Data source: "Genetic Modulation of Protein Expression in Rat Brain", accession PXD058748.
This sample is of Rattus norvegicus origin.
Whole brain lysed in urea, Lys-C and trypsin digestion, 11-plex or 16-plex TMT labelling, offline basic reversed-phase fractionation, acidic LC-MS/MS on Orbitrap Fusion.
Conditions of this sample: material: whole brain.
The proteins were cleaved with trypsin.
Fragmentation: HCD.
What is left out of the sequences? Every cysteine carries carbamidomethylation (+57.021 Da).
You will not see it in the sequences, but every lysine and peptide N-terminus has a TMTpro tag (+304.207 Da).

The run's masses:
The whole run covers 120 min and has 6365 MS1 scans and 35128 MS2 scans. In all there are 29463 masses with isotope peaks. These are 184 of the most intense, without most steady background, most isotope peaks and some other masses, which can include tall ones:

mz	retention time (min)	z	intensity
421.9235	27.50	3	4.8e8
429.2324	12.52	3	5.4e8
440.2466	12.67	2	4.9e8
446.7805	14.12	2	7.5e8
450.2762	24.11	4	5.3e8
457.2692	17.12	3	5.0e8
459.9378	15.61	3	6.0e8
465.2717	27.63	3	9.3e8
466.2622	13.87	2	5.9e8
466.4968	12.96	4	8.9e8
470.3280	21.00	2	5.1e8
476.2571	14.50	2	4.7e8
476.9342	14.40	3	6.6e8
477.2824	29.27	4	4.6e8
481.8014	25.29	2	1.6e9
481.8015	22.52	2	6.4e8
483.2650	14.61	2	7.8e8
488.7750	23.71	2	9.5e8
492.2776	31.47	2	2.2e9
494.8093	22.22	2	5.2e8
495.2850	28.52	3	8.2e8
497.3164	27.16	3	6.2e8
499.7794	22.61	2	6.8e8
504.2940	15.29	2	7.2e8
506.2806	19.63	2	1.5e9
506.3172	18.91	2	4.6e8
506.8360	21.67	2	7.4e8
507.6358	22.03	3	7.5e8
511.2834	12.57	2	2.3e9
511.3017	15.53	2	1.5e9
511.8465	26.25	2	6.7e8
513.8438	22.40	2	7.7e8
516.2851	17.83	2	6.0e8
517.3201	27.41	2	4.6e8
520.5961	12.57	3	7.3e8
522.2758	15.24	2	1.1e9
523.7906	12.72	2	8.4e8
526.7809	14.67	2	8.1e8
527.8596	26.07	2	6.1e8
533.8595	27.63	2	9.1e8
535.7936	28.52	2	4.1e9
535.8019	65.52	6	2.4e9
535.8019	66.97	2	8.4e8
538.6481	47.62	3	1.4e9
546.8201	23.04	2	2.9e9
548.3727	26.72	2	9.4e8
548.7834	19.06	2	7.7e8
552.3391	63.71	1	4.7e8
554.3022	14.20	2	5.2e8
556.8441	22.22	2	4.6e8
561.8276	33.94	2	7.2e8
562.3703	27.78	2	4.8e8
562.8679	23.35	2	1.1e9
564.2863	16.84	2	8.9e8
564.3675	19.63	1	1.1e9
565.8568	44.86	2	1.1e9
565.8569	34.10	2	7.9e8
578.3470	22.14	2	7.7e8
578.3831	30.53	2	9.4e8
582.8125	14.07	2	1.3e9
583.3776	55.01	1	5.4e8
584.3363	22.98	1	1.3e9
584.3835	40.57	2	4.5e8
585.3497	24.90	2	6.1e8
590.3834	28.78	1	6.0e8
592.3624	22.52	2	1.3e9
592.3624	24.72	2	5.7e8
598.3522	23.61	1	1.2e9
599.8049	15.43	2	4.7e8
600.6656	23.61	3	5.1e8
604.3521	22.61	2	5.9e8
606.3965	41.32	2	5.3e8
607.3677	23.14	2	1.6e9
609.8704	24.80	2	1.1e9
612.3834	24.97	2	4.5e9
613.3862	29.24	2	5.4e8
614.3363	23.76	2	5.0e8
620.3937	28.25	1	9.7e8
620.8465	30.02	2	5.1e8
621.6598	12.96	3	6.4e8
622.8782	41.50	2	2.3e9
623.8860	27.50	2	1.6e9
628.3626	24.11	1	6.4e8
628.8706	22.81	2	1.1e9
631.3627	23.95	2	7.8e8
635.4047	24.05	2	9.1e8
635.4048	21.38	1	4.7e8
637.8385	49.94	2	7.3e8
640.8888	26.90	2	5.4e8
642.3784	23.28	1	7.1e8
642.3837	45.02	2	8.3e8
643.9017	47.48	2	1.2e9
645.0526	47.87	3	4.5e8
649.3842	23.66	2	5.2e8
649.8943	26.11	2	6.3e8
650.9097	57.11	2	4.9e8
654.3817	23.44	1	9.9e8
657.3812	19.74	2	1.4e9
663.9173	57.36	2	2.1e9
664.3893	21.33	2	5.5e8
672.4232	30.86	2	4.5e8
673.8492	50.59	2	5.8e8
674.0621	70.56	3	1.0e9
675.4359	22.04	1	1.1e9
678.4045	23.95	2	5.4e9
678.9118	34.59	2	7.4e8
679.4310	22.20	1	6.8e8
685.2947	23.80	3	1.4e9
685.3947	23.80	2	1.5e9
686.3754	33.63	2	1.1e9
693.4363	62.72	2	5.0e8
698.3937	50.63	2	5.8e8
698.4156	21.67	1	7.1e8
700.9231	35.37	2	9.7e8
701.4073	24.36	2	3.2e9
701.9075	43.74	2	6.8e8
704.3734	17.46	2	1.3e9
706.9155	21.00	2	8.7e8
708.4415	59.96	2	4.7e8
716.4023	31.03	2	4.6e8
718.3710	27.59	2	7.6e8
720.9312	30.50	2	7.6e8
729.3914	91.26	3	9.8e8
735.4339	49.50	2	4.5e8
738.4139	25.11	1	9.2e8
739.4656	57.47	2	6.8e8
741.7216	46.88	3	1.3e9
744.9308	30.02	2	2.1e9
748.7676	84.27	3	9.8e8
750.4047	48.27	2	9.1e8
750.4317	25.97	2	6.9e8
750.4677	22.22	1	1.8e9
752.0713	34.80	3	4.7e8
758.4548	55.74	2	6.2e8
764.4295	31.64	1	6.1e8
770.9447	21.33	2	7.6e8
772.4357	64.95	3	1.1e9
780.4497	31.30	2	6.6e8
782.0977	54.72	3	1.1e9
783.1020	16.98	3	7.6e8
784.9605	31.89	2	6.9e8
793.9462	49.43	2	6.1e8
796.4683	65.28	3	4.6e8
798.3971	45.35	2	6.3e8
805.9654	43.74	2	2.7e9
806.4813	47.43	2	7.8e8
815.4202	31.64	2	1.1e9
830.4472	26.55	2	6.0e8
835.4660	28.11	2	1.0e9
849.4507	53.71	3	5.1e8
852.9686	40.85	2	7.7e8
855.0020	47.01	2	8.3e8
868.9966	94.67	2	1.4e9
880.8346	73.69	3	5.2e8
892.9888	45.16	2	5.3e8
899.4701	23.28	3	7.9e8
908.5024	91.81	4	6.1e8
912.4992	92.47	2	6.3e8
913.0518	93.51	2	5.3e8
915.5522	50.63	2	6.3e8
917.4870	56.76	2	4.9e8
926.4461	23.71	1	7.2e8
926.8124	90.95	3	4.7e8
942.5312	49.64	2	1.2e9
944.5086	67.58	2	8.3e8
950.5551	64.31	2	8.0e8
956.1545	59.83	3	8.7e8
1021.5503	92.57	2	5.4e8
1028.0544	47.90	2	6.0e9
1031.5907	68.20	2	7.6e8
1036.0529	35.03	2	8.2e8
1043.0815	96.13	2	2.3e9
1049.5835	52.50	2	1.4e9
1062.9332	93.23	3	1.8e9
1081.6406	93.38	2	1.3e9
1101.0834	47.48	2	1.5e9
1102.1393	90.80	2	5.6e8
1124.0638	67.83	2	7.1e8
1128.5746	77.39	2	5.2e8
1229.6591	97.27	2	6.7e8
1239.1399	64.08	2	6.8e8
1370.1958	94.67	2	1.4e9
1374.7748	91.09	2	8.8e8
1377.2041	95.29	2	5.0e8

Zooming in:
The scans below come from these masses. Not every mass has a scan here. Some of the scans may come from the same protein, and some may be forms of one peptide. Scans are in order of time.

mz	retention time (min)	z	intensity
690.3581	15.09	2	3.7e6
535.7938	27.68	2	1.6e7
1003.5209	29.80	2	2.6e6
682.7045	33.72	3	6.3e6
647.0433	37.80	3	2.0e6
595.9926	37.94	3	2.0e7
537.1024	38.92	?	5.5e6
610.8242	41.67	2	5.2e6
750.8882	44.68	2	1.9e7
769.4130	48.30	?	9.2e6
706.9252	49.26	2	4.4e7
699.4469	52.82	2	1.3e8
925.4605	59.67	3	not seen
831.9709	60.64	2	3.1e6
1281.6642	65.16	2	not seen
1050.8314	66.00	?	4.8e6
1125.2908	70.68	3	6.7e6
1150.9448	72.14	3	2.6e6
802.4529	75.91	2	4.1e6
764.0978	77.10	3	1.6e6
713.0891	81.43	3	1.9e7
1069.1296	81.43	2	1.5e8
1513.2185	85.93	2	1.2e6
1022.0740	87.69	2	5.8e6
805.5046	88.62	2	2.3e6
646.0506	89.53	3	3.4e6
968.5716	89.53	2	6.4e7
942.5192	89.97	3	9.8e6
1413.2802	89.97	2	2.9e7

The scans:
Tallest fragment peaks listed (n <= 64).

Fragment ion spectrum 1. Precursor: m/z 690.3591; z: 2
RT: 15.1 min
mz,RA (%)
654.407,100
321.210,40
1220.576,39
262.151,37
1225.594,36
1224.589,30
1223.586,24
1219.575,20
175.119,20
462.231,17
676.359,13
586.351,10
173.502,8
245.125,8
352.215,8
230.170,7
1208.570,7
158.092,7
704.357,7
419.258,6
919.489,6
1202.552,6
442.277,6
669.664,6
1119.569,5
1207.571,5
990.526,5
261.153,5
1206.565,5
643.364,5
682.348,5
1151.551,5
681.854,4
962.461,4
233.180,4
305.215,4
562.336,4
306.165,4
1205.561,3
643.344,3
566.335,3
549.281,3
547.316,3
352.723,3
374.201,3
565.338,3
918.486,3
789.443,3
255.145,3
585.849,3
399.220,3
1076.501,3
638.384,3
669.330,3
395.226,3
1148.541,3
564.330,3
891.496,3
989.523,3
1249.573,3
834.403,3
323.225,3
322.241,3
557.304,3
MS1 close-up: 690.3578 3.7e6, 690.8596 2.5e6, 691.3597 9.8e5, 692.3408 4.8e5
Assigned peaks:
y1-NH3 158.09
y1 175.12
y2-NH3 245.13
y2 262.15
cleaved tag 305.22
b1 419.26
y4 462.23
b2 547.32
b3 676.36
y6 704.36
b4 789.44
b5 918.49
b6 989.52
First choice: NQELEAESR - 99%
Source protein: Protein CASP (Cux1, F1M8J7)

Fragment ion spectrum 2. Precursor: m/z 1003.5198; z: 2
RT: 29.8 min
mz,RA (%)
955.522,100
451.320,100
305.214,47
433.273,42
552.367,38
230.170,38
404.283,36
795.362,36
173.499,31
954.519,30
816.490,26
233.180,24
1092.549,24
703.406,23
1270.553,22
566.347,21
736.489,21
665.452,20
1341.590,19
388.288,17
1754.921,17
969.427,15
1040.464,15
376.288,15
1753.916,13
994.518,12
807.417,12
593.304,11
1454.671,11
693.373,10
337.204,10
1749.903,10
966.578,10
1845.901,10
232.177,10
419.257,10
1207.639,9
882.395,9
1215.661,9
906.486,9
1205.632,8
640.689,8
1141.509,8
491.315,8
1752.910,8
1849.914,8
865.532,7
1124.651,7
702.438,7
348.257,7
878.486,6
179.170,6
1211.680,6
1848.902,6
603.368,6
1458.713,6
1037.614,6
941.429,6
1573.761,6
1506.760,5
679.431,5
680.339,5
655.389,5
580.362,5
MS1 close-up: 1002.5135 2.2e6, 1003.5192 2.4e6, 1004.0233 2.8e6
Assigned peaks:
cleaved tag 305.21
b1 433.27
y1 451.32
y2 552.37
b2 593.30
y3 665.45
b3 680.34
y4 736.49
b4 795.36
y5 865.53
b5 882.40
a6 941.43
y6 966.58
b6 969.43
precursor-H2O(2+) 994.52
y7 1037.61
b7 1040.46
y8 1124.65
b8 1141.51
y9 1211.68
b9 1270.55
b10 1341.59
b11 1454.67
y12 1573.76
First choice: QCSDSSATEALTK - 99%
Source protein: Stalled ribosome sensor GCN1 (Gcn1, F1LRI5)

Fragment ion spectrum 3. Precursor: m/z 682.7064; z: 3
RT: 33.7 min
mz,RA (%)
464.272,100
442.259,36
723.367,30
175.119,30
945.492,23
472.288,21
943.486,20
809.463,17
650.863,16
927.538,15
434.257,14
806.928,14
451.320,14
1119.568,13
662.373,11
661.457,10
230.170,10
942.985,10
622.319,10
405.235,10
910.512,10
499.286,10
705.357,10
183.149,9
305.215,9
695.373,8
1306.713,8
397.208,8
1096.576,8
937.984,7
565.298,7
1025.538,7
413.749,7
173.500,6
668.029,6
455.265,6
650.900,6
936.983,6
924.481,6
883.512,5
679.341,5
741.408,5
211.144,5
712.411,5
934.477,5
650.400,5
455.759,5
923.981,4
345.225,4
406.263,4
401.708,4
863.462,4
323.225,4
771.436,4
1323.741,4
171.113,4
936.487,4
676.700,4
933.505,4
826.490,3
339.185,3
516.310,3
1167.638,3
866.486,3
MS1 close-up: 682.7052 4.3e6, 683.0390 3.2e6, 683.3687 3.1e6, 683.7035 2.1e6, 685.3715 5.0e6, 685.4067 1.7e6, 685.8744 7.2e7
Assigned peaks:
y1 175.12
PL-CO internal 183.15
PL internal 211.14
cleaved tag 305.22
PLAD internal 397.21
y7-NH3(2+) 405.24
a1 406.26
y7(2+) 413.75
b1 434.26
y4-NH3 455.27
y8-NH3(2+) 455.76
y8(2+) 464.27
y4 472.29
b2 565.30
b3 622.32
y12(2+) 662.37
precursor-H2O(3+) 676.70
a4 695.37
b4-H2O 705.36
y6-NH3 712.41
b4 723.37
y14(2+) 741.41
y15(2+) 806.93
y7-NH3 809.46
y7 826.49
y8-NH3 910.51
y8 927.54
b6 933.51
y9-NH3 1025.54
y10-NH3 1096.58
b8 1119.57
y12-NH3 1306.71
y12 1323.74
First choice: EMGTPLADTPTRPVTR - 99%
Source protein: Dihydropyrimidinase-related protein 5 (Dpysl5, Q9JHU0)

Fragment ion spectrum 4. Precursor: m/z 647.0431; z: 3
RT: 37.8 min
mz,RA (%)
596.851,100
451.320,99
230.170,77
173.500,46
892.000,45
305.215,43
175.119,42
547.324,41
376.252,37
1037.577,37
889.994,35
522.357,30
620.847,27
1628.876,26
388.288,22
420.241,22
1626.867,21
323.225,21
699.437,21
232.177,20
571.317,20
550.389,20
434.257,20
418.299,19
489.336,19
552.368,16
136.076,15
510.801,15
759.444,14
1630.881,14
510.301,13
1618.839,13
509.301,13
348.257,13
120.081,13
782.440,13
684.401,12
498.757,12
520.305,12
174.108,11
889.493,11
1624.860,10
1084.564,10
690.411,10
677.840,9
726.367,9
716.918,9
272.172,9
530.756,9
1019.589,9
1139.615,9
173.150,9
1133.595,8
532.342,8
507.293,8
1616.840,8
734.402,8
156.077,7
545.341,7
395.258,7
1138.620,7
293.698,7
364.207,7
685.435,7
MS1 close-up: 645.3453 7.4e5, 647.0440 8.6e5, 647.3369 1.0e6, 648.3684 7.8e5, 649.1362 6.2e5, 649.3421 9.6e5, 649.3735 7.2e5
Assigned peaks:
F immonium 120.08
cleaved tag 305.22
a1 348.26
b1 376.25
y1 451.32
b2 507.29
y2 552.37
b6(2+) 620.85
y3 699.44
y7(2+) 716.92
y8(2+) 782.44
First choice: AMGKEDFTK - 75%
Source protein: Dihydropyrimidinase-related protein 5 (Dpysl5, Q9JHU0), if the peptide is right

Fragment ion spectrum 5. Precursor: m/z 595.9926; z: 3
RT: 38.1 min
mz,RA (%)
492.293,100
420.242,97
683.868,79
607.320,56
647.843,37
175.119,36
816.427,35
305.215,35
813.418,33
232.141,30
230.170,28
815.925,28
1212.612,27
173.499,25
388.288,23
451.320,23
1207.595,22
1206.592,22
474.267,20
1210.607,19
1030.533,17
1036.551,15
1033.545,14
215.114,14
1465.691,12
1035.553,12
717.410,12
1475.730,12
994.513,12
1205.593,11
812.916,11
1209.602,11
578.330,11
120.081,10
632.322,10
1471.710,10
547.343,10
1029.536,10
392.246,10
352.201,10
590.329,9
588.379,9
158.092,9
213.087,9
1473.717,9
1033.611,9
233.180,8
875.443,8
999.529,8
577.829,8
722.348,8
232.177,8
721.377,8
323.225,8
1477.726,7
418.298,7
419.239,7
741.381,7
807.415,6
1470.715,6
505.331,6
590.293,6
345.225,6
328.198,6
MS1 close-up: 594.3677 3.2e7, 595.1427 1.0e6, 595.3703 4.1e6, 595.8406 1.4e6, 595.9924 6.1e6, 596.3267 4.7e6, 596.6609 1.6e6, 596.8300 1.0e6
Assigned peaks:
F immonium 120.08
y1-NH3 158.09
y1 175.12
PD internal 213.09
y2-NH3 215.11
y2 232.14
cleaved tag 305.22
y3-NH3 328.20
y3 345.23
a1 392.25
b1 420.24
y4 492.29
y7(2+) 577.83
y7(2+) M+1 578.33
y5-NH3 590.29
b5(2+) 590.33
y5 607.32
b3 632.32
b6(2+) 647.84
y9(2+) 683.87
b7(2+) 721.38
y6 722.35
PDKDD internal 875.44
First choice: DPDKDDFLGR - 99%
Source protein: Extended synaptotagmin-1 (Esyt1, Q9Z1X1)

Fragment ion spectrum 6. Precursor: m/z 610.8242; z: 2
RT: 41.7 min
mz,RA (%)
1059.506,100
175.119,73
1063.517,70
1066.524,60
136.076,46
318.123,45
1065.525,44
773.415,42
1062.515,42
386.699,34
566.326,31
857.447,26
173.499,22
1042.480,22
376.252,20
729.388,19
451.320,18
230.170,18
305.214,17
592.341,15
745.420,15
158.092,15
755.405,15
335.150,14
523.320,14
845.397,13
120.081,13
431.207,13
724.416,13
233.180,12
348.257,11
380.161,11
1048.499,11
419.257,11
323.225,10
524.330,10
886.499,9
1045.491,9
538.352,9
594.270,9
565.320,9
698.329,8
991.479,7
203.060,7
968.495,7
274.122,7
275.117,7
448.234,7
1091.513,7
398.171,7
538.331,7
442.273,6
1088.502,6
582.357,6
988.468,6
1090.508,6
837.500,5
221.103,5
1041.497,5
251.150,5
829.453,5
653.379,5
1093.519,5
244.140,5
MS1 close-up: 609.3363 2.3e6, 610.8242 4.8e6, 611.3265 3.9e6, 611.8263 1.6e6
Assigned peaks:
F immonium 120.08
Y immonium 136.08
y1-NH3 158.09
y1 175.12
cleaved tag 305.21
y2-NH3 318.12
y2 335.15
a1 348.26
b1 376.25
FSY-H2O internal 380.16
FSY internal 398.17
y3-NH3 431.21
y3 448.23
b2 523.32
a3 582.36
b3-H2O 592.34
y4-NH3 594.27
y5 698.33
a4 745.42
b4-H2O 755.41
b4 773.42
y6 845.40
b5 886.50
First choice: AFSYICR - 95%
Source protein: Protein numb homolog (Numb, Q2LC84) (or a close relative)

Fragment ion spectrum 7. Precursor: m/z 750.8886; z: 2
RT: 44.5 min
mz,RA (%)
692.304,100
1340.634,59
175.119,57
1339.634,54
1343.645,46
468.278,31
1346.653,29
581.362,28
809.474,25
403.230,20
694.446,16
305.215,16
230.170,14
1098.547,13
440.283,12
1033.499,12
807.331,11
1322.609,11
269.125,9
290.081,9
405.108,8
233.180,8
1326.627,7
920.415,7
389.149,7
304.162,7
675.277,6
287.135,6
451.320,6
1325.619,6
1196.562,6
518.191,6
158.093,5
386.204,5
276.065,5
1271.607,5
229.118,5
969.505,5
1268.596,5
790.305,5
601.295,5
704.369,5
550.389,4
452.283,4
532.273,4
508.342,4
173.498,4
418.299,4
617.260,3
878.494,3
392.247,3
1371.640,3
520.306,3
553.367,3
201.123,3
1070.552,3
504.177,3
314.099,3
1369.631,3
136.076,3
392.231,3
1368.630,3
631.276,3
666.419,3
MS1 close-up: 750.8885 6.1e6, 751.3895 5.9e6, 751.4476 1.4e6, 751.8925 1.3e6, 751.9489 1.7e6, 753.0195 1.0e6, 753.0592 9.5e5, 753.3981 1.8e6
Assigned peaks:
Y immonium 136.08
y1-NH3 158.09
y1 175.12
ID-CO internal 201.12
ID internal 229.12
DC internal 276.07
y2-NH3 287.14
CE internal 290.08
y2 304.16
cleaved tag 305.22
y3-NH3 386.20
IDC internal 389.15
y3 403.23
DCE internal 405.11
a1 440.28
b1 468.28
DCEV internal 504.18
IDCE internal 518.19
y4 532.27
a2 553.37
b2 581.36
y5-NH3 675.28
y5 692.30
b3 694.45
y6-NH3 790.31
y6 807.33
b4 809.47
y7 920.42
b5 969.51
y8 1033.50
a6 1070.55
b6 1098.55
First choice: YLIDCEVER - 99%
Source protein: Glutamate receptor 3 (Gria3, P19492)

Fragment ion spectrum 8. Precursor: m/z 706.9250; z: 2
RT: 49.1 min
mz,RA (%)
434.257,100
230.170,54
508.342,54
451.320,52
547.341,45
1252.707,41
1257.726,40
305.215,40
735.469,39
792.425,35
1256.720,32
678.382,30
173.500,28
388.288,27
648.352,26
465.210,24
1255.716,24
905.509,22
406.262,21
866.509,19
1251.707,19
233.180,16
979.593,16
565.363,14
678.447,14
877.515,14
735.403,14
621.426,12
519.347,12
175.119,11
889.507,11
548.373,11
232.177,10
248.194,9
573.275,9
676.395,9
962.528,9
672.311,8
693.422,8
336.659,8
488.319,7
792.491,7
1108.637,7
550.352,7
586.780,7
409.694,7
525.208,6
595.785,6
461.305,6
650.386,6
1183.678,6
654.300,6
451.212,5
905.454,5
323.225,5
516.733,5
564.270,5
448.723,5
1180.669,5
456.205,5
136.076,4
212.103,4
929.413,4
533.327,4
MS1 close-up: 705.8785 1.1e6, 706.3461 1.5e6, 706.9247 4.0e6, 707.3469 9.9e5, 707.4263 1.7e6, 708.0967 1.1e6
Assigned peaks:
cleaved tag 305.22
a1 406.26
b1 434.26
y1 451.32
y2 508.34
a2 519.35
b2 547.34
y3 621.43
a3 650.39
b3 678.38
y4 678.45
b4 735.40
y5 735.47
b5 792.43
y6 866.51
a6 877.52
b6 905.51
b7 962.53
y7 979.59
First choice: ELMGGIGK - 99%
Source protein: Reactive oxygen species modulator 1 (Romo1, A6KI91)

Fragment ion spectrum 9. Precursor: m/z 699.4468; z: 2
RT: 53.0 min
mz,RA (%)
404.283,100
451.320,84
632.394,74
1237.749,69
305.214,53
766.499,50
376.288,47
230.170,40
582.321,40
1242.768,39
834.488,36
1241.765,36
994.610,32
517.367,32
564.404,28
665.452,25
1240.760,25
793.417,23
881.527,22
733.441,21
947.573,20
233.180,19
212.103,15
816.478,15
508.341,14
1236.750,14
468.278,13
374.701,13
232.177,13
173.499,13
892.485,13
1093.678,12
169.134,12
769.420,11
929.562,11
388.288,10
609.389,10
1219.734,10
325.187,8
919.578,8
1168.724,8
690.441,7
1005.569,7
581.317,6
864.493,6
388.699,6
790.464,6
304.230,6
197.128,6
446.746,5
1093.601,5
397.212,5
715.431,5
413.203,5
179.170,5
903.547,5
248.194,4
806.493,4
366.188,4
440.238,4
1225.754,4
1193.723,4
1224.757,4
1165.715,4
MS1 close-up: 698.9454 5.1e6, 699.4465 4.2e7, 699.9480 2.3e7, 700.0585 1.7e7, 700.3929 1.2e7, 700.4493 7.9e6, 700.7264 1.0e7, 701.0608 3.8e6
Assigned peaks:
cleaved tag 305.21
a1 376.29
b1 404.28
y1 451.32
b2 517.37
y2 564.40
b3 632.39
y3 665.45
precursor-H2O(2+) 690.44
b4-H2O 715.43
b4 733.44
y4 766.50
a5 806.49
b5-H2O 816.48
b5 834.49
y5-NH3 864.49
y5 881.53
a6 919.58
b6-H2O 929.56
b6 947.57
y6 994.61
First choice: VLDTTLK - 99%
Source protein: Vitamin D-binding protein (Gc, P04276)
Probable second peptide in the scan: YNPNVLPVQCTGK/3 at m/z 700.06, with y2 508.34, b2 582.32, y3 609.39, y4 769.42, b4 793.42, b5 892.49, b6 1005.57, y7 1093.60

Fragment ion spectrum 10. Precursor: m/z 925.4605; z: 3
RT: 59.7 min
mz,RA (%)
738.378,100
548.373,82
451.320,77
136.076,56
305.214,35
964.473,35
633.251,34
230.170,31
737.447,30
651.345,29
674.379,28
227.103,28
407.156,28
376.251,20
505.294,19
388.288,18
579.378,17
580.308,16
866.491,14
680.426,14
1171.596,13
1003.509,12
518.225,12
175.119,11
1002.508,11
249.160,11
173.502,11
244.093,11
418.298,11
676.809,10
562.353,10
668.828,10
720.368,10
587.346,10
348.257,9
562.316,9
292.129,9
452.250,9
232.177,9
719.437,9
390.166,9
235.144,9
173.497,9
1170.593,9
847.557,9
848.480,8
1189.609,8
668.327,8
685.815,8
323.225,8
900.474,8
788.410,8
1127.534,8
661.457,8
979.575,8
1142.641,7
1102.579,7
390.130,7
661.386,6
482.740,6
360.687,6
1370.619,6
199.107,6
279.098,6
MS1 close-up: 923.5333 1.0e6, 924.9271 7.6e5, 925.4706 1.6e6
Assigned peaks:
Y immonium 136.08
PE-CO internal 199.11
PE internal 227.10
QD internal 244.09
DY internal 279.10
YQ internal 292.13
cleaved tag 305.21
PEY internal 390.17
YQD internal 407.16
y1 451.32
b1 452.25
PEYQ internal 518.23
y2-NH3 562.35
y2 579.38
b2 580.31
b3-CH4SO 587.35
PEYQD internal 633.25
b3 651.35
b4-CH4SO 674.38
y3 680.43
y4-H2O 719.44
b4-H2O 720.37
y4 737.45
b4 738.38
y5-H2O 848.48
y5 866.49
b6-CH4SO 900.47
b6 964.47
y6 979.58
b7 1127.53
y7 1142.64
b9 1370.62
First choice: M(+15.99)QASPEYQDYVYLEGTQK - 90%
Source protein: Rho GTPase-activating protein 35 (Arhgap35, P81128)

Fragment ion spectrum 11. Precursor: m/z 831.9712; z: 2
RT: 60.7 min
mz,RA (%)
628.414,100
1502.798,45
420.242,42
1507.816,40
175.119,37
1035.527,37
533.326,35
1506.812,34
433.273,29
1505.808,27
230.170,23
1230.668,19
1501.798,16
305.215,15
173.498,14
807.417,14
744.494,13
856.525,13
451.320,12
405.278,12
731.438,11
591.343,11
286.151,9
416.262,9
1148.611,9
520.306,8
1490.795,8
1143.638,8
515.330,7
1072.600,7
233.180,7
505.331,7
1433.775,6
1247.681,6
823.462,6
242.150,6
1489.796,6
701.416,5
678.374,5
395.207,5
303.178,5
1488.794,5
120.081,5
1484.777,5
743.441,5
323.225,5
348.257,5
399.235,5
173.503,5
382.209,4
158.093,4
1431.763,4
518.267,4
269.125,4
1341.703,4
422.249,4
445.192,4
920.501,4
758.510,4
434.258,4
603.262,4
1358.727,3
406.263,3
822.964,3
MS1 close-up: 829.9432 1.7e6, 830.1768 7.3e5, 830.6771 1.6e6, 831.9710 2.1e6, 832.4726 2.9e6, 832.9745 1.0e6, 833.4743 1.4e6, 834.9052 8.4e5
Assigned peaks:
y1-NH3 158.09
y1 175.12
LQ internal 242.15
y2-NH3 286.15
y2 303.18
cleaved tag 305.22
y3-NH3 399.24
a1 405.28
y3 416.26
b1 433.27
SELD internal 445.19
y4 515.33
b2 520.31
b3 591.34
y5 628.41
b4 678.37
y6 743.44
b5 807.42
precursor-H2O(2+) 822.96
precursor-NH3(2+) 823.46
y7 856.53
b6 920.50
b7 1035.53
y9 1072.60
y10 1143.64
b8 1148.61
y11 1230.67
b9 1247.68
First choice: QSASELDLVLQR - 99%
Source protein: Vesicle transport protein USE1 (Use1, A0A8I6A1D9)

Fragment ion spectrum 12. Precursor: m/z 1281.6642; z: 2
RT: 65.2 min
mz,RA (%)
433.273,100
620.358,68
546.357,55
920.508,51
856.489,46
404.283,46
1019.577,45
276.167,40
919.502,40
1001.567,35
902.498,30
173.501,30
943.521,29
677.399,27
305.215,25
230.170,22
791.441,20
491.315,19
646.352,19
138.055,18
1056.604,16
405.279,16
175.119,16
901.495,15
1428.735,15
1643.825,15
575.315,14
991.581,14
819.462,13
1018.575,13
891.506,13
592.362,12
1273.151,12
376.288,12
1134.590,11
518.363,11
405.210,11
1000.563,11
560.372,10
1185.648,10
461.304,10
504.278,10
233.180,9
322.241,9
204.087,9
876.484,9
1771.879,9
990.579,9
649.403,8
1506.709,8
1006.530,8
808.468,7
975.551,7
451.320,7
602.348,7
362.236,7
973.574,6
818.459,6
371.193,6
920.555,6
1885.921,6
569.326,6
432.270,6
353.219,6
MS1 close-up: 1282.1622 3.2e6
Assigned peaks:
y1 175.12
y2 276.17
cleaved tag 305.22
PIAA internal 353.22
AAVE internal 371.19
y3 405.21
a1 405.28
b1 433.27
y4 504.28
a2 518.36
b2 546.36
y5 575.32
y6 646.35
a3 649.40
b3 677.40
b4 791.44
y8 856.49
a5 891.51
b5-H2O 901.50
b5 919.50
y9 943.52
b6 1006.53
y10 1056.60
b7 1134.59
y11 1185.65
precursor-NH3(2+) 1273.15
y13 1428.74
b10 1506.71
y15 1643.83
y16 1771.88
y17 1885.92
First choice: QLMNQSQNEELSPIAAVETR - 99%
Source protein: Centrosomal protein of 97 kDa (Cep97, D4AC95)

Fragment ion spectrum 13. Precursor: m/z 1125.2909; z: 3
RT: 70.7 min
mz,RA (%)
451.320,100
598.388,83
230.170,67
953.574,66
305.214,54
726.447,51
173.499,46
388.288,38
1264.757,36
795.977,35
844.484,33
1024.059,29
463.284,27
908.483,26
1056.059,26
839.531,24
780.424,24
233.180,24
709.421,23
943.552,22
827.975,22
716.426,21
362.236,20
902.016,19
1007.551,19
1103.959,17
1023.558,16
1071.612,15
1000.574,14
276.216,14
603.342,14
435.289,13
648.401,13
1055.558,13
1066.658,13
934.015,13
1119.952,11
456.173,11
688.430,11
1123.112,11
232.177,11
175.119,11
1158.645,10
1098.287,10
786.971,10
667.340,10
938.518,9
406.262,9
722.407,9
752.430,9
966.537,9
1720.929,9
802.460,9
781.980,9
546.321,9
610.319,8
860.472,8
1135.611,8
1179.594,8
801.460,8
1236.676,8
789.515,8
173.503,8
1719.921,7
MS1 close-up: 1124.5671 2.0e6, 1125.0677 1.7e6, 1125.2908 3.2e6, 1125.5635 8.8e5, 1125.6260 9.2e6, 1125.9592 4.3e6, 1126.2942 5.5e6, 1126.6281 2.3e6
Assigned peaks:
cleaved tag 305.21
b1 362.24
a2 435.29
y1 451.32
PDEN internal 456.17
b2 463.28
b3-CH4SO 546.32
y2 598.39
b4-CH4SO 603.34
b3 610.32
GASK internal 648.40
b4 667.34
ASKP internal 688.43
y3-NH3 709.42
b5-CH4SO 716.43
y3 726.45
a5 752.43
b5 780.42
b11(2+) 827.98
y4 839.53
b6-CH4SO 844.48
y12(2+) 860.47
b6 908.48
b13(2+) 934.02
b7-CH4SO 943.55
y5 953.57
b8-CH4SO 1000.57
b7 1007.55
b15(2+) 1055.56
b15(2+) M+1 1056.06
y6 1066.66
b9-CH4SO 1071.61
precursor-CH4SO(3+) 1103.96
b9 1135.61
b10-CH4SO 1158.65
y8 1264.76
y12 1719.92
y12 M+1 1720.93
First choice: GTM(+15.99)GLQVGASKPDENPTINLQFK - 99%
Source protein: AP-3 complex subunit mu-2 (Ap3m2, P53678)

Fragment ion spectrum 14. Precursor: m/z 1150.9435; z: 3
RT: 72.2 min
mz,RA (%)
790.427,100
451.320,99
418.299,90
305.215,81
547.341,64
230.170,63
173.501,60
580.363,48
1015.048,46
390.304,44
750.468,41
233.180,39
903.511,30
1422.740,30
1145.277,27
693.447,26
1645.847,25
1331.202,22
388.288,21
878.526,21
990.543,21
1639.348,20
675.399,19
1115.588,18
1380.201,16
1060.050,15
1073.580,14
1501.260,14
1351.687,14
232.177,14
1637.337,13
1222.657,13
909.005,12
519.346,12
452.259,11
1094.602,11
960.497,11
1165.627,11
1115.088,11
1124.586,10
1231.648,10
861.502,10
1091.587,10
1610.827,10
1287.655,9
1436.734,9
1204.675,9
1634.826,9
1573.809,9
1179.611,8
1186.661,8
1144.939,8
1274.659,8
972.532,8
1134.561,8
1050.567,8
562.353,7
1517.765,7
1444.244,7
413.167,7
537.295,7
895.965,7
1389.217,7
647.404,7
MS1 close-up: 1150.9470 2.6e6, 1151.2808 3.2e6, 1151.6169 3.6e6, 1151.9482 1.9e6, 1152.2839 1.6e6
Assigned peaks:
cleaved tag 305.22
a1 390.30
PDAE internal 413.17
b1 418.30
y1 451.32
a2 519.35
b2 547.34
y2-H2O 562.35
y2 580.36
a3 647.40
b3 675.40
y3 693.45
y4 750.47
b4 790.43
y5-NH3 861.50
y5 878.53
y14(2+) 895.97
b5 903.51
b13(2+) 909.01
b6-H2O 972.53
b6 990.54
b15(2+) 1015.05
b16(2+) 1050.57
y17(2+) 1060.05
b7-H2O 1073.58
b7 1091.59
y7 1094.60
b17(2+) 1115.09
b17(2+) M+1 1115.59
precursor-H2O(3+) 1144.94
precursor-NH3(3+) 1145.28
b8-H2O 1186.66
b8 1204.68
y9 1222.66
y21(2+) 1274.66
y22(2+) 1331.20
y23-NH3(2+) 1380.20
y11 1422.74
y24-NH3(2+) 1444.24
y13 1634.83
First choice: LEQDLSTIQSIQRPDAEGASEQGLEK - 99%
Source protein: Protein CASP (Cux1, F1M8J7)

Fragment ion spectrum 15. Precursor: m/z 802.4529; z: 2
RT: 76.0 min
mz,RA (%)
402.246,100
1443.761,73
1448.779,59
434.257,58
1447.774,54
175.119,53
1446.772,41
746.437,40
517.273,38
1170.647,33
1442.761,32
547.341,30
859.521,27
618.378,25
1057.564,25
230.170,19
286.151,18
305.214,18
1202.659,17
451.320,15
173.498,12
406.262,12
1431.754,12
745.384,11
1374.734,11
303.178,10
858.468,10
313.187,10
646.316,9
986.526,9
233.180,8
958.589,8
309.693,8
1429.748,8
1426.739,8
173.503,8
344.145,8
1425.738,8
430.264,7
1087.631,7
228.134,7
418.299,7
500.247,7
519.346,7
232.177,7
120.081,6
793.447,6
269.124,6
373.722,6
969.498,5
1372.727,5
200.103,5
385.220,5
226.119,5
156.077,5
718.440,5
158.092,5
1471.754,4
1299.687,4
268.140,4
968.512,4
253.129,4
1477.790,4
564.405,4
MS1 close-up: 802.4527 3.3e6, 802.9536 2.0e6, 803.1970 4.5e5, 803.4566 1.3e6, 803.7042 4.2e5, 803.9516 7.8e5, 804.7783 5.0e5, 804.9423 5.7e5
Assigned peaks:
y1-NH3 158.09
y1 175.12
AQ internal 200.10
VQ internal 228.13
y2-NH3 286.15
y2 303.18
cleaved tag 305.21
IAQ internal 313.19
VED internal 344.15
y3-NH3 385.22
y3 402.25
a1 406.26
b1 434.26
y4-NH3 500.25
y4 517.27
a2 519.35
b2 547.34
b3 618.38
y5 646.32
a4 718.44
y6 745.38
b4 746.44
precursor-H2O(2+) 793.45
y7 858.47
b5 859.52
b6 958.59
y8-H2O 968.51
y8-NH3 969.50
y8 986.53
y9 1057.56
b7 1087.63
y10 1170.65
b8 1202.66
First choice: EIAQLVEDVQR - 99%
Source protein: Protein CASP (Cux1, F1M8J7)

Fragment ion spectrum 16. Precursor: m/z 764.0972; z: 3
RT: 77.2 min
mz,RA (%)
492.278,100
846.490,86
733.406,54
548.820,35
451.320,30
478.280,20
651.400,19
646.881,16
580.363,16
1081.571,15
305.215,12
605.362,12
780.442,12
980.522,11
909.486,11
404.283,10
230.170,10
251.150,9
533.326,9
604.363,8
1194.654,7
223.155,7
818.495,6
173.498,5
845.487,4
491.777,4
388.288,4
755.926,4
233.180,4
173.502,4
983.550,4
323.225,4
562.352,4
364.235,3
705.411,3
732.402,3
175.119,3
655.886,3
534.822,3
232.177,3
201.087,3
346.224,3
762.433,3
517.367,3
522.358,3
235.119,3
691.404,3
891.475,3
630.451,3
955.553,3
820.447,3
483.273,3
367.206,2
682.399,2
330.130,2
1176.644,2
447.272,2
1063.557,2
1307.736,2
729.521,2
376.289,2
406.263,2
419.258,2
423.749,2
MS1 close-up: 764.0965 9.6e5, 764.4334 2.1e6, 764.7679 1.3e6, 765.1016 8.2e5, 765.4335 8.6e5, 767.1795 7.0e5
Assigned peaks:
EA internal 201.09
LH-CO internal 223.16
LH internal 251.15
cleaved tag 305.22
EAE internal 330.13
LHL internal 364.24
a1 376.29
b1 404.28
y1 451.32
b6-H2O(2+) 483.27
b6(2+) 492.28
b2 533.33
b7(2+) 548.82
y2-H2O 562.35
y2 580.36
b3 604.36
b8(2+) 605.36
b9-H2O(2+) 646.88
y3 651.40
b9(2+) 655.89
b10-H2O(2+) 682.40
b10(2+) 691.40
a4 705.41
b4 733.41
b11(2+) 755.93
y4-H2O 762.43
y4 780.44
a5 818.50
b12(2+) 820.45
b5 846.49
y5-H2O 891.48
y5 909.49
a6 955.55
y6 980.52
b6 983.55
y7-H2O 1063.56
y7 1081.57
y8-H2O 1176.64
y8 1194.65
y9 1307.74
First choice: VEAELHLLTAEEAEK - 99%
Source protein: Otoferlin (Otof, Q9ERC5)

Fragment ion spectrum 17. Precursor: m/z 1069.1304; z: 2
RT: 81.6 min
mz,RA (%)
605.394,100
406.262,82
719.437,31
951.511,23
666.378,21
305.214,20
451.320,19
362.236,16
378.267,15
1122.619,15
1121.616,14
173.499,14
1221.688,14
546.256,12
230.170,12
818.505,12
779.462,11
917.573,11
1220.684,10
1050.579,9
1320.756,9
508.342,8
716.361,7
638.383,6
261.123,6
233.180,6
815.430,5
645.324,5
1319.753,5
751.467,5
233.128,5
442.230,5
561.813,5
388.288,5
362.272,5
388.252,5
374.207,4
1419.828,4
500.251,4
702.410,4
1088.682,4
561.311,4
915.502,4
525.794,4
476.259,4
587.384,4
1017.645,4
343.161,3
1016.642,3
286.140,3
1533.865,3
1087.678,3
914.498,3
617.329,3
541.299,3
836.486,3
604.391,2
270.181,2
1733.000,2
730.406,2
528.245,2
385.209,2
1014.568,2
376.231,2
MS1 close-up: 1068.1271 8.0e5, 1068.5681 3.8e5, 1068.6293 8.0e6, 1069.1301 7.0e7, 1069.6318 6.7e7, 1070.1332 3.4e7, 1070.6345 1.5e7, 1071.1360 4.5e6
Assigned peaks:
PY-CO internal 233.13
PY internal 261.12
VAV internal 270.18
LGD internal 286.14
cleaved tag 305.21
GDVA internal 343.16
PYL internal 374.21
a1 378.27
LGDV internal 385.21
b1 406.26
y1 451.32
y2 508.34
PYLGD internal 546.26
y3-H2O 587.38
y3 605.39
a3 638.38
PYLGDV internal 645.32
b3 666.38
y4-NH3 702.41
y4 719.44
a4 751.47
b4 779.46
y5 818.51
b5 836.49
y6 917.57
b6 951.51
y7 1016.64
y7 M+1 1017.65
b7 1050.58
y8 1087.68
y8 M+1 1088.68
b8 1121.62
b8 M+1 1122.62
b9 1220.68
b9 M+1 1221.69
b10 1319.75
First choice: TPYLGDVAVVVNPGK - 99%
Source protein: Dihydropyrimidinase-related protein 5 (Dpysl5, Q9JHU0)

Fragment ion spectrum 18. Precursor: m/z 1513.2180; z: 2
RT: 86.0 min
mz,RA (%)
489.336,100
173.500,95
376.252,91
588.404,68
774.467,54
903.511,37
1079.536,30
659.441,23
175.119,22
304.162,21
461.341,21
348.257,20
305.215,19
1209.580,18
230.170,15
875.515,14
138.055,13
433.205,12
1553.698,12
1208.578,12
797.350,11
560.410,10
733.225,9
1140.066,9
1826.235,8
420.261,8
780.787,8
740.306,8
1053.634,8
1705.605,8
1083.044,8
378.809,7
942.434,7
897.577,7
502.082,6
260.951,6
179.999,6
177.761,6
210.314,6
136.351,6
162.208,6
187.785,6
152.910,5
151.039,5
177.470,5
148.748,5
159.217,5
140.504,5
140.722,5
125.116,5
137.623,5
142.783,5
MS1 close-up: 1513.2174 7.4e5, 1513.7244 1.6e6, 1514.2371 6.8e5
Assigned peaks:
y1 175.12
y2 304.16
cleaved tag 305.22
a1 348.26
b1 376.25
y3 433.21
a2 461.34
b2 489.34
a3 560.41
b3 588.40
b4 659.44
b5 774.47
a6 875.52
b6 903.51
y9 1079.54
y10 1208.58
y13 1553.70
First choice: ALVADEPEDLDTEDEGLISFEEER - 99%
Source protein: ATP-binding cassette sub-family A member 2 (Abca2, Q9ESR9)

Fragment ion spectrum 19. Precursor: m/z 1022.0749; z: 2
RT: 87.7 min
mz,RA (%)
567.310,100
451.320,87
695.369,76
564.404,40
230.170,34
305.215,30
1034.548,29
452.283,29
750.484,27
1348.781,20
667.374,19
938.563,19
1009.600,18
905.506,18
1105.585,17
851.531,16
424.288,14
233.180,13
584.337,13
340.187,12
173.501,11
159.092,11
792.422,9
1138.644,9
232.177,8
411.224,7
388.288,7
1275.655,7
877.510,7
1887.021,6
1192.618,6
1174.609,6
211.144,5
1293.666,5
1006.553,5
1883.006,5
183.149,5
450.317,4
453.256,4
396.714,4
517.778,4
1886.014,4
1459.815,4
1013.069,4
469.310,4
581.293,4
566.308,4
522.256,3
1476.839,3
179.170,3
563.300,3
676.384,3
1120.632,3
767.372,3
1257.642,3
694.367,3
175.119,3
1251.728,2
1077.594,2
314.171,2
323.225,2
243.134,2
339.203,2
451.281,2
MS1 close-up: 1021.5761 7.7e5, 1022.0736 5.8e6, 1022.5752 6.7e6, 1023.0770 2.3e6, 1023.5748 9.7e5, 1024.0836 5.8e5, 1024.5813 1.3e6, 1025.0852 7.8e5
Assigned peaks:
W immonium 159.09
PL-CO internal 183.15
PL internal 211.14
LE internal 243.13
cleaved tag 305.22
LEA internal 314.17
QPL internal 339.20
PLE internal 340.19
PLEA internal 411.22
a1 424.29
y1 451.32
b1 452.28
y2 564.40
b2 567.31
a3 667.37
b3 695.37
y3 750.48
b4 792.42
y4 851.53
a5 877.51
b5 905.51
y5 938.56
a6 1006.55
y6 1009.60
precursor-H2O(2+) 1013.07
b6 1034.55
a7 1077.59
b7 1105.59
y7-H2O 1120.63
y7 1138.64
b8-H2O 1174.61
b8 1192.62
y8 1251.73
b9-H2O 1275.66
b9 1293.67
y9 1348.78
y10-NH3 1459.82
y10 1476.84
First choice: FDQPLEASTWLK - 99%
Source protein: Small ribosomal subunit protein mS29 (Dap3, A0A0G2K264)

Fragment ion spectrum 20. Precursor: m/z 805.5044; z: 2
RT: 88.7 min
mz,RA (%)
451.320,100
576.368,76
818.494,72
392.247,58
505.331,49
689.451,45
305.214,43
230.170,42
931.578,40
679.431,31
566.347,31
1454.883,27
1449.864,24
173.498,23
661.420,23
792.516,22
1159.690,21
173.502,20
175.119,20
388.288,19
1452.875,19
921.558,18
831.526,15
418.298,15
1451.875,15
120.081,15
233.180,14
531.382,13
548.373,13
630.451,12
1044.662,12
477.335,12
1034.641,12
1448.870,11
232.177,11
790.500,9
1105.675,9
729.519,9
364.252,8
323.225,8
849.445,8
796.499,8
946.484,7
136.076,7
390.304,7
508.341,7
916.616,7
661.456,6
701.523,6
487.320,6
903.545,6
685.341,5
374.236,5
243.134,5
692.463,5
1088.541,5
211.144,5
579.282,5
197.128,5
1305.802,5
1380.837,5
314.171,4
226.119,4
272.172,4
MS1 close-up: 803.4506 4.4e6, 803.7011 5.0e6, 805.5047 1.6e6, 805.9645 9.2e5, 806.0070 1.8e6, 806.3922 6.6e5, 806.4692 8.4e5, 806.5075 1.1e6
Assigned peaks:
IE internal 243.13
cleaved tag 305.21
AIE internal 314.17
a1 364.25
b1 392.25
y1 451.32
a2 477.34
b2-H2O 487.32
b2 505.33
a3 548.37
y2 566.35
b3 576.37
y3-H2O 661.42
a4 661.46
y3 679.43
b4 689.45
a5 790.50
y4 792.52
precursor-H2O(2+) 796.50
b5 818.49
y5-H2O 903.55
y5 921.56
b6 931.58
y6 1034.64
b7 1044.66
y7 1105.68
b8 1159.69
First choice: SLAIELLDK - 99%
Source protein: Mitogen-activated protein kinase kinase kinase kinase 3 (Map4k3, Q924I2)

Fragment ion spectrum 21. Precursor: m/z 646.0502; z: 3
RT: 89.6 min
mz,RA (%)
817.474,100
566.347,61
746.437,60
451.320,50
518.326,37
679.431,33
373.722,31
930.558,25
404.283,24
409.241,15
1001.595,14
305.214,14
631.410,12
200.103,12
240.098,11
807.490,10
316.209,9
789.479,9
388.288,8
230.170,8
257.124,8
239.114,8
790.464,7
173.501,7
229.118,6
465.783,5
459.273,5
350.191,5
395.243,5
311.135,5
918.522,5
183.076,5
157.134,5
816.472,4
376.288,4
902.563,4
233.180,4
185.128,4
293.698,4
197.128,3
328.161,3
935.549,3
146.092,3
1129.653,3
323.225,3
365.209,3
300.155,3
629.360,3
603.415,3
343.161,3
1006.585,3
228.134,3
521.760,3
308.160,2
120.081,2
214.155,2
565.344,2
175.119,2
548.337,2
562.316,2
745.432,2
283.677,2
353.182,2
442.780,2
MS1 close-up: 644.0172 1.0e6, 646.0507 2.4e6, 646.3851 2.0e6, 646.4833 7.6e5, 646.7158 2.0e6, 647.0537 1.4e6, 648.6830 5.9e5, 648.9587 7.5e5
Assigned peaks:
AL-CO internal 157.13
AL internal 185.13
AQ internal 200.10
NL internal 228.13
LD internal 229.12
QQ internal 257.12
y2(2+) 283.68
LDA internal 300.16
cleaved tag 305.21
AQQ internal 328.16
NLD internal 343.16
a1 376.29
y4-H2O(2+) 395.24
b1 404.28
y1 451.32
y5-H2O(2+) 459.27
b2 518.33
y2-H2O 548.34
y2 566.35
a3 603.42
b3 631.41
y3 679.43
b4 746.44
y4-H2O 789.48
y4-NH3 790.46
y4 807.49
b5 817.47
a6 902.56
y5-NH3 918.52
b6 930.56
y5 935.55
b7 1001.60
y6 1006.59
b8 1129.65
First choice: VNLDALAQQLDK - 99%
Source protein: sn-1-specific diacylglycerol lipase ABHD11 (Abhd11, A0A8I6AS56)

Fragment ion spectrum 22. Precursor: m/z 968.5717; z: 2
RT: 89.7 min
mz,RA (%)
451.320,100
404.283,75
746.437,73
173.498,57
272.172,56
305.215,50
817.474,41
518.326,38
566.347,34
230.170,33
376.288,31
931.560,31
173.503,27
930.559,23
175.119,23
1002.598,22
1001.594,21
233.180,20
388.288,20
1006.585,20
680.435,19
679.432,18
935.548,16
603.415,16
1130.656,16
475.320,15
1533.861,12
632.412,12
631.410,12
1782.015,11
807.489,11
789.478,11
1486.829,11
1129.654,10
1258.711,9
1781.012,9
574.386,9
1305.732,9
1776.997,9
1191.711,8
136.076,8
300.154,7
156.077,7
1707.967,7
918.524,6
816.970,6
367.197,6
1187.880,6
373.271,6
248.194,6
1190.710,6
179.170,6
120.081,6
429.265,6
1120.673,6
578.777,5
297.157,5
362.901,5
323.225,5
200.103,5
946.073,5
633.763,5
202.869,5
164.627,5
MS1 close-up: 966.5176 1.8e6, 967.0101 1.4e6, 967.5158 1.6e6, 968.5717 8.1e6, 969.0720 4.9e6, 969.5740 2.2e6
Same neutral mass as scan 21, at another charge and at about the same time. The peaks in common include that scan's b7, b8, y1, y2, y3, y4, y5 and y6.
Assigned peaks:
AQ internal 200.10
LDA internal 300.15
cleaved tag 305.22
a1 376.29
b1 404.28
y1 451.32
b2 518.33
y2 566.35
a3 603.42
b3 631.41
y3 679.43
b4 746.44
y4-H2O 789.48
y4 807.49
b5 817.47
y5-NH3 918.52
b6 930.56
y5 935.55
b7 1001.59
b7 M+1 1002.60
y6 1006.59
b8 1129.65
y8 1190.71
y8 M+1 1191.71
y9 1305.73
First choice: VNLDALAQQLDK - 99%
Source protein: sn-1-specific diacylglycerol lipase ABHD11 (Abhd11, A0A8I6AS56)

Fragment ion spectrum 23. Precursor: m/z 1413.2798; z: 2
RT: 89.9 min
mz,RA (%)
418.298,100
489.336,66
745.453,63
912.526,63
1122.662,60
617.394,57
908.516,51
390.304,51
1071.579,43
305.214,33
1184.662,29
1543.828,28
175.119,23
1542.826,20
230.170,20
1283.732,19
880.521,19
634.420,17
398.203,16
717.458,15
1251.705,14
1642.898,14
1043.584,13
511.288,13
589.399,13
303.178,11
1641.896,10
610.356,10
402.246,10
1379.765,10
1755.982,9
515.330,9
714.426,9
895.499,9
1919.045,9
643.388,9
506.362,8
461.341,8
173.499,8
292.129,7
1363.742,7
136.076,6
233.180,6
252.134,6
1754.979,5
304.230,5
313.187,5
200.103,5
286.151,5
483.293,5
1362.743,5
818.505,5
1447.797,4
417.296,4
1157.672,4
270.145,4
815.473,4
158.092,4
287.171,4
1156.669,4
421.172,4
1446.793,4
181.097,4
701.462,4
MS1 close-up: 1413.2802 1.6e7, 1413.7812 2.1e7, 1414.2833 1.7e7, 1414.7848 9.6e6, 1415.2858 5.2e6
Assigned peaks:
Y immonium 136.08
y1-NH3 158.09
y1 175.12
AQ internal 200.10
PTA-H2O internal 252.13
PTA internal 270.15
y2-NH3 286.15
QY internal 292.13
y2 303.18
cleaved tag 305.21
AQL internal 313.19
a1 390.30
PTAQ internal 398.20
y3 402.25
b1 418.30
YQE internal 421.17
a2 461.34
b2 489.34
PTAQL internal 511.29
y4 515.33
a3 589.40
PTAQLV internal 610.36
b3 617.39
y5 643.39
y6 714.43
a4 717.46
b4 745.45
y7 815.47
a5 880.52
y8-NH3 895.50
b5 908.52
y8 912.53
a6 1043.58
b6 1071.58
y10 1122.66
a7 1156.67
a7 M+1 1157.67
b7 1184.66
y11 1251.71
b8 1283.73
y12-NH3 1362.74
y12-NH3 M+1 1363.74
y12 1379.77
b9 1446.79
b9 M+1 1447.80
y13 1542.83
y13 M+1 1543.83
y14 1641.90
y14 M+1 1642.90
y15 1754.98
y15 M+1 1755.98
First choice: LAQQYYLVYQEPIPTAQLVQR - 99%
Source protein: Proteasome subunit alpha type-2 (Psma2, P17220)

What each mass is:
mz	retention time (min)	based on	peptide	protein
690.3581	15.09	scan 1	NQELEAESR	Cux1
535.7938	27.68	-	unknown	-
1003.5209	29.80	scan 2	QCSDSSATEALTK	Gcn1
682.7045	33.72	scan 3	EMGTPLADTPTRPVTR	Dpysl5
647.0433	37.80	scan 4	AMGKEDFTK (uncertain)	Dpysl5, if the peptide is right
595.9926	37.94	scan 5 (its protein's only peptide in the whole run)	DPDKDDFLGR	Esyt1 (rests on one peptide)
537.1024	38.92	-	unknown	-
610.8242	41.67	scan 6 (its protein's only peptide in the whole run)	AFSYICR	Numb (or a close relative) (rests on one peptide)
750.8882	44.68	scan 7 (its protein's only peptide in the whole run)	YLIDCEVER	Gria3 (rests on one peptide)
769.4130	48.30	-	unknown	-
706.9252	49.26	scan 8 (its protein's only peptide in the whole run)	ELMGGIGK	Romo1 (rests on one peptide)
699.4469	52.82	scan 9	VLDTTLK	Gc
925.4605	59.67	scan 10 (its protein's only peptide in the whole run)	M(+15.99)QASPEYQDYVYLEGTQK	Arhgap35 (rests on one peptide)
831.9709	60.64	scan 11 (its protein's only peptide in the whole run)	QSASELDLVLQR	Use1 (rests on one peptide)
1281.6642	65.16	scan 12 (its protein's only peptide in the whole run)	QLMNQSQNEELSPIAAVETR	Cep97 (rests on one peptide)
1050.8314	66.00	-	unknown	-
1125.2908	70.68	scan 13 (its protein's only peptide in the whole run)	GTM(+15.99)GLQVGASKPDENPTINLQFK	Ap3m2 (rests on one peptide)
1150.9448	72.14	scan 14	LEQDLSTIQSIQRPDAEGASEQGLEK	Cux1
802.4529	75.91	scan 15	EIAQLVEDVQR	Cux1
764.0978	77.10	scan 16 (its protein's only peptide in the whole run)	VEAELHLLTAEEAEK	Otof (rests on one peptide)
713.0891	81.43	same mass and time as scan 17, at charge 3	TPYLGDVAVVVNPGK	Dpysl5
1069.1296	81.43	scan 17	TPYLGDVAVVVNPGK	Dpysl5
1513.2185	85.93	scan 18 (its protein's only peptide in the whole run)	ALVADEPEDLDTEDEGLISFEEER	Abca2 (rests on one peptide)
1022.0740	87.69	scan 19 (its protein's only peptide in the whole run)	FDQPLEASTWLK	Dap3 (rests on one peptide)
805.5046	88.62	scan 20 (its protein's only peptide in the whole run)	SLAIELLDK	Map4k3 (rests on one peptide)
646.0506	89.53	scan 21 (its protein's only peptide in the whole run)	VNLDALAQQLDK	Abhd11 (rests on one peptide)
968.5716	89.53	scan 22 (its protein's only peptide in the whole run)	VNLDALAQQLDK	Abhd11 (rests on one peptide)
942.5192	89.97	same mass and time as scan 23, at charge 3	LAQQYYLVYQEPIPTAQLVQR	Psma2
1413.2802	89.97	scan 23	LAQQYYLVYQEPIPTAQLVQR	Psma2

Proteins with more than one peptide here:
- Scans 1, 14 and 15: 3 peptides of Protein CASP (Cux1, F1M8J7). These scans cover residues 394-404, 530-555 and 601-609 of its 763 residues.
- Scans 3 and 17: 2 peptides of Dihydropyrimidinase-related protein 5 (Dpysl5, Q9JHU0). These scans cover residues 490-504 and 506-521 of its 564 residues. Scan 4 may belong here too.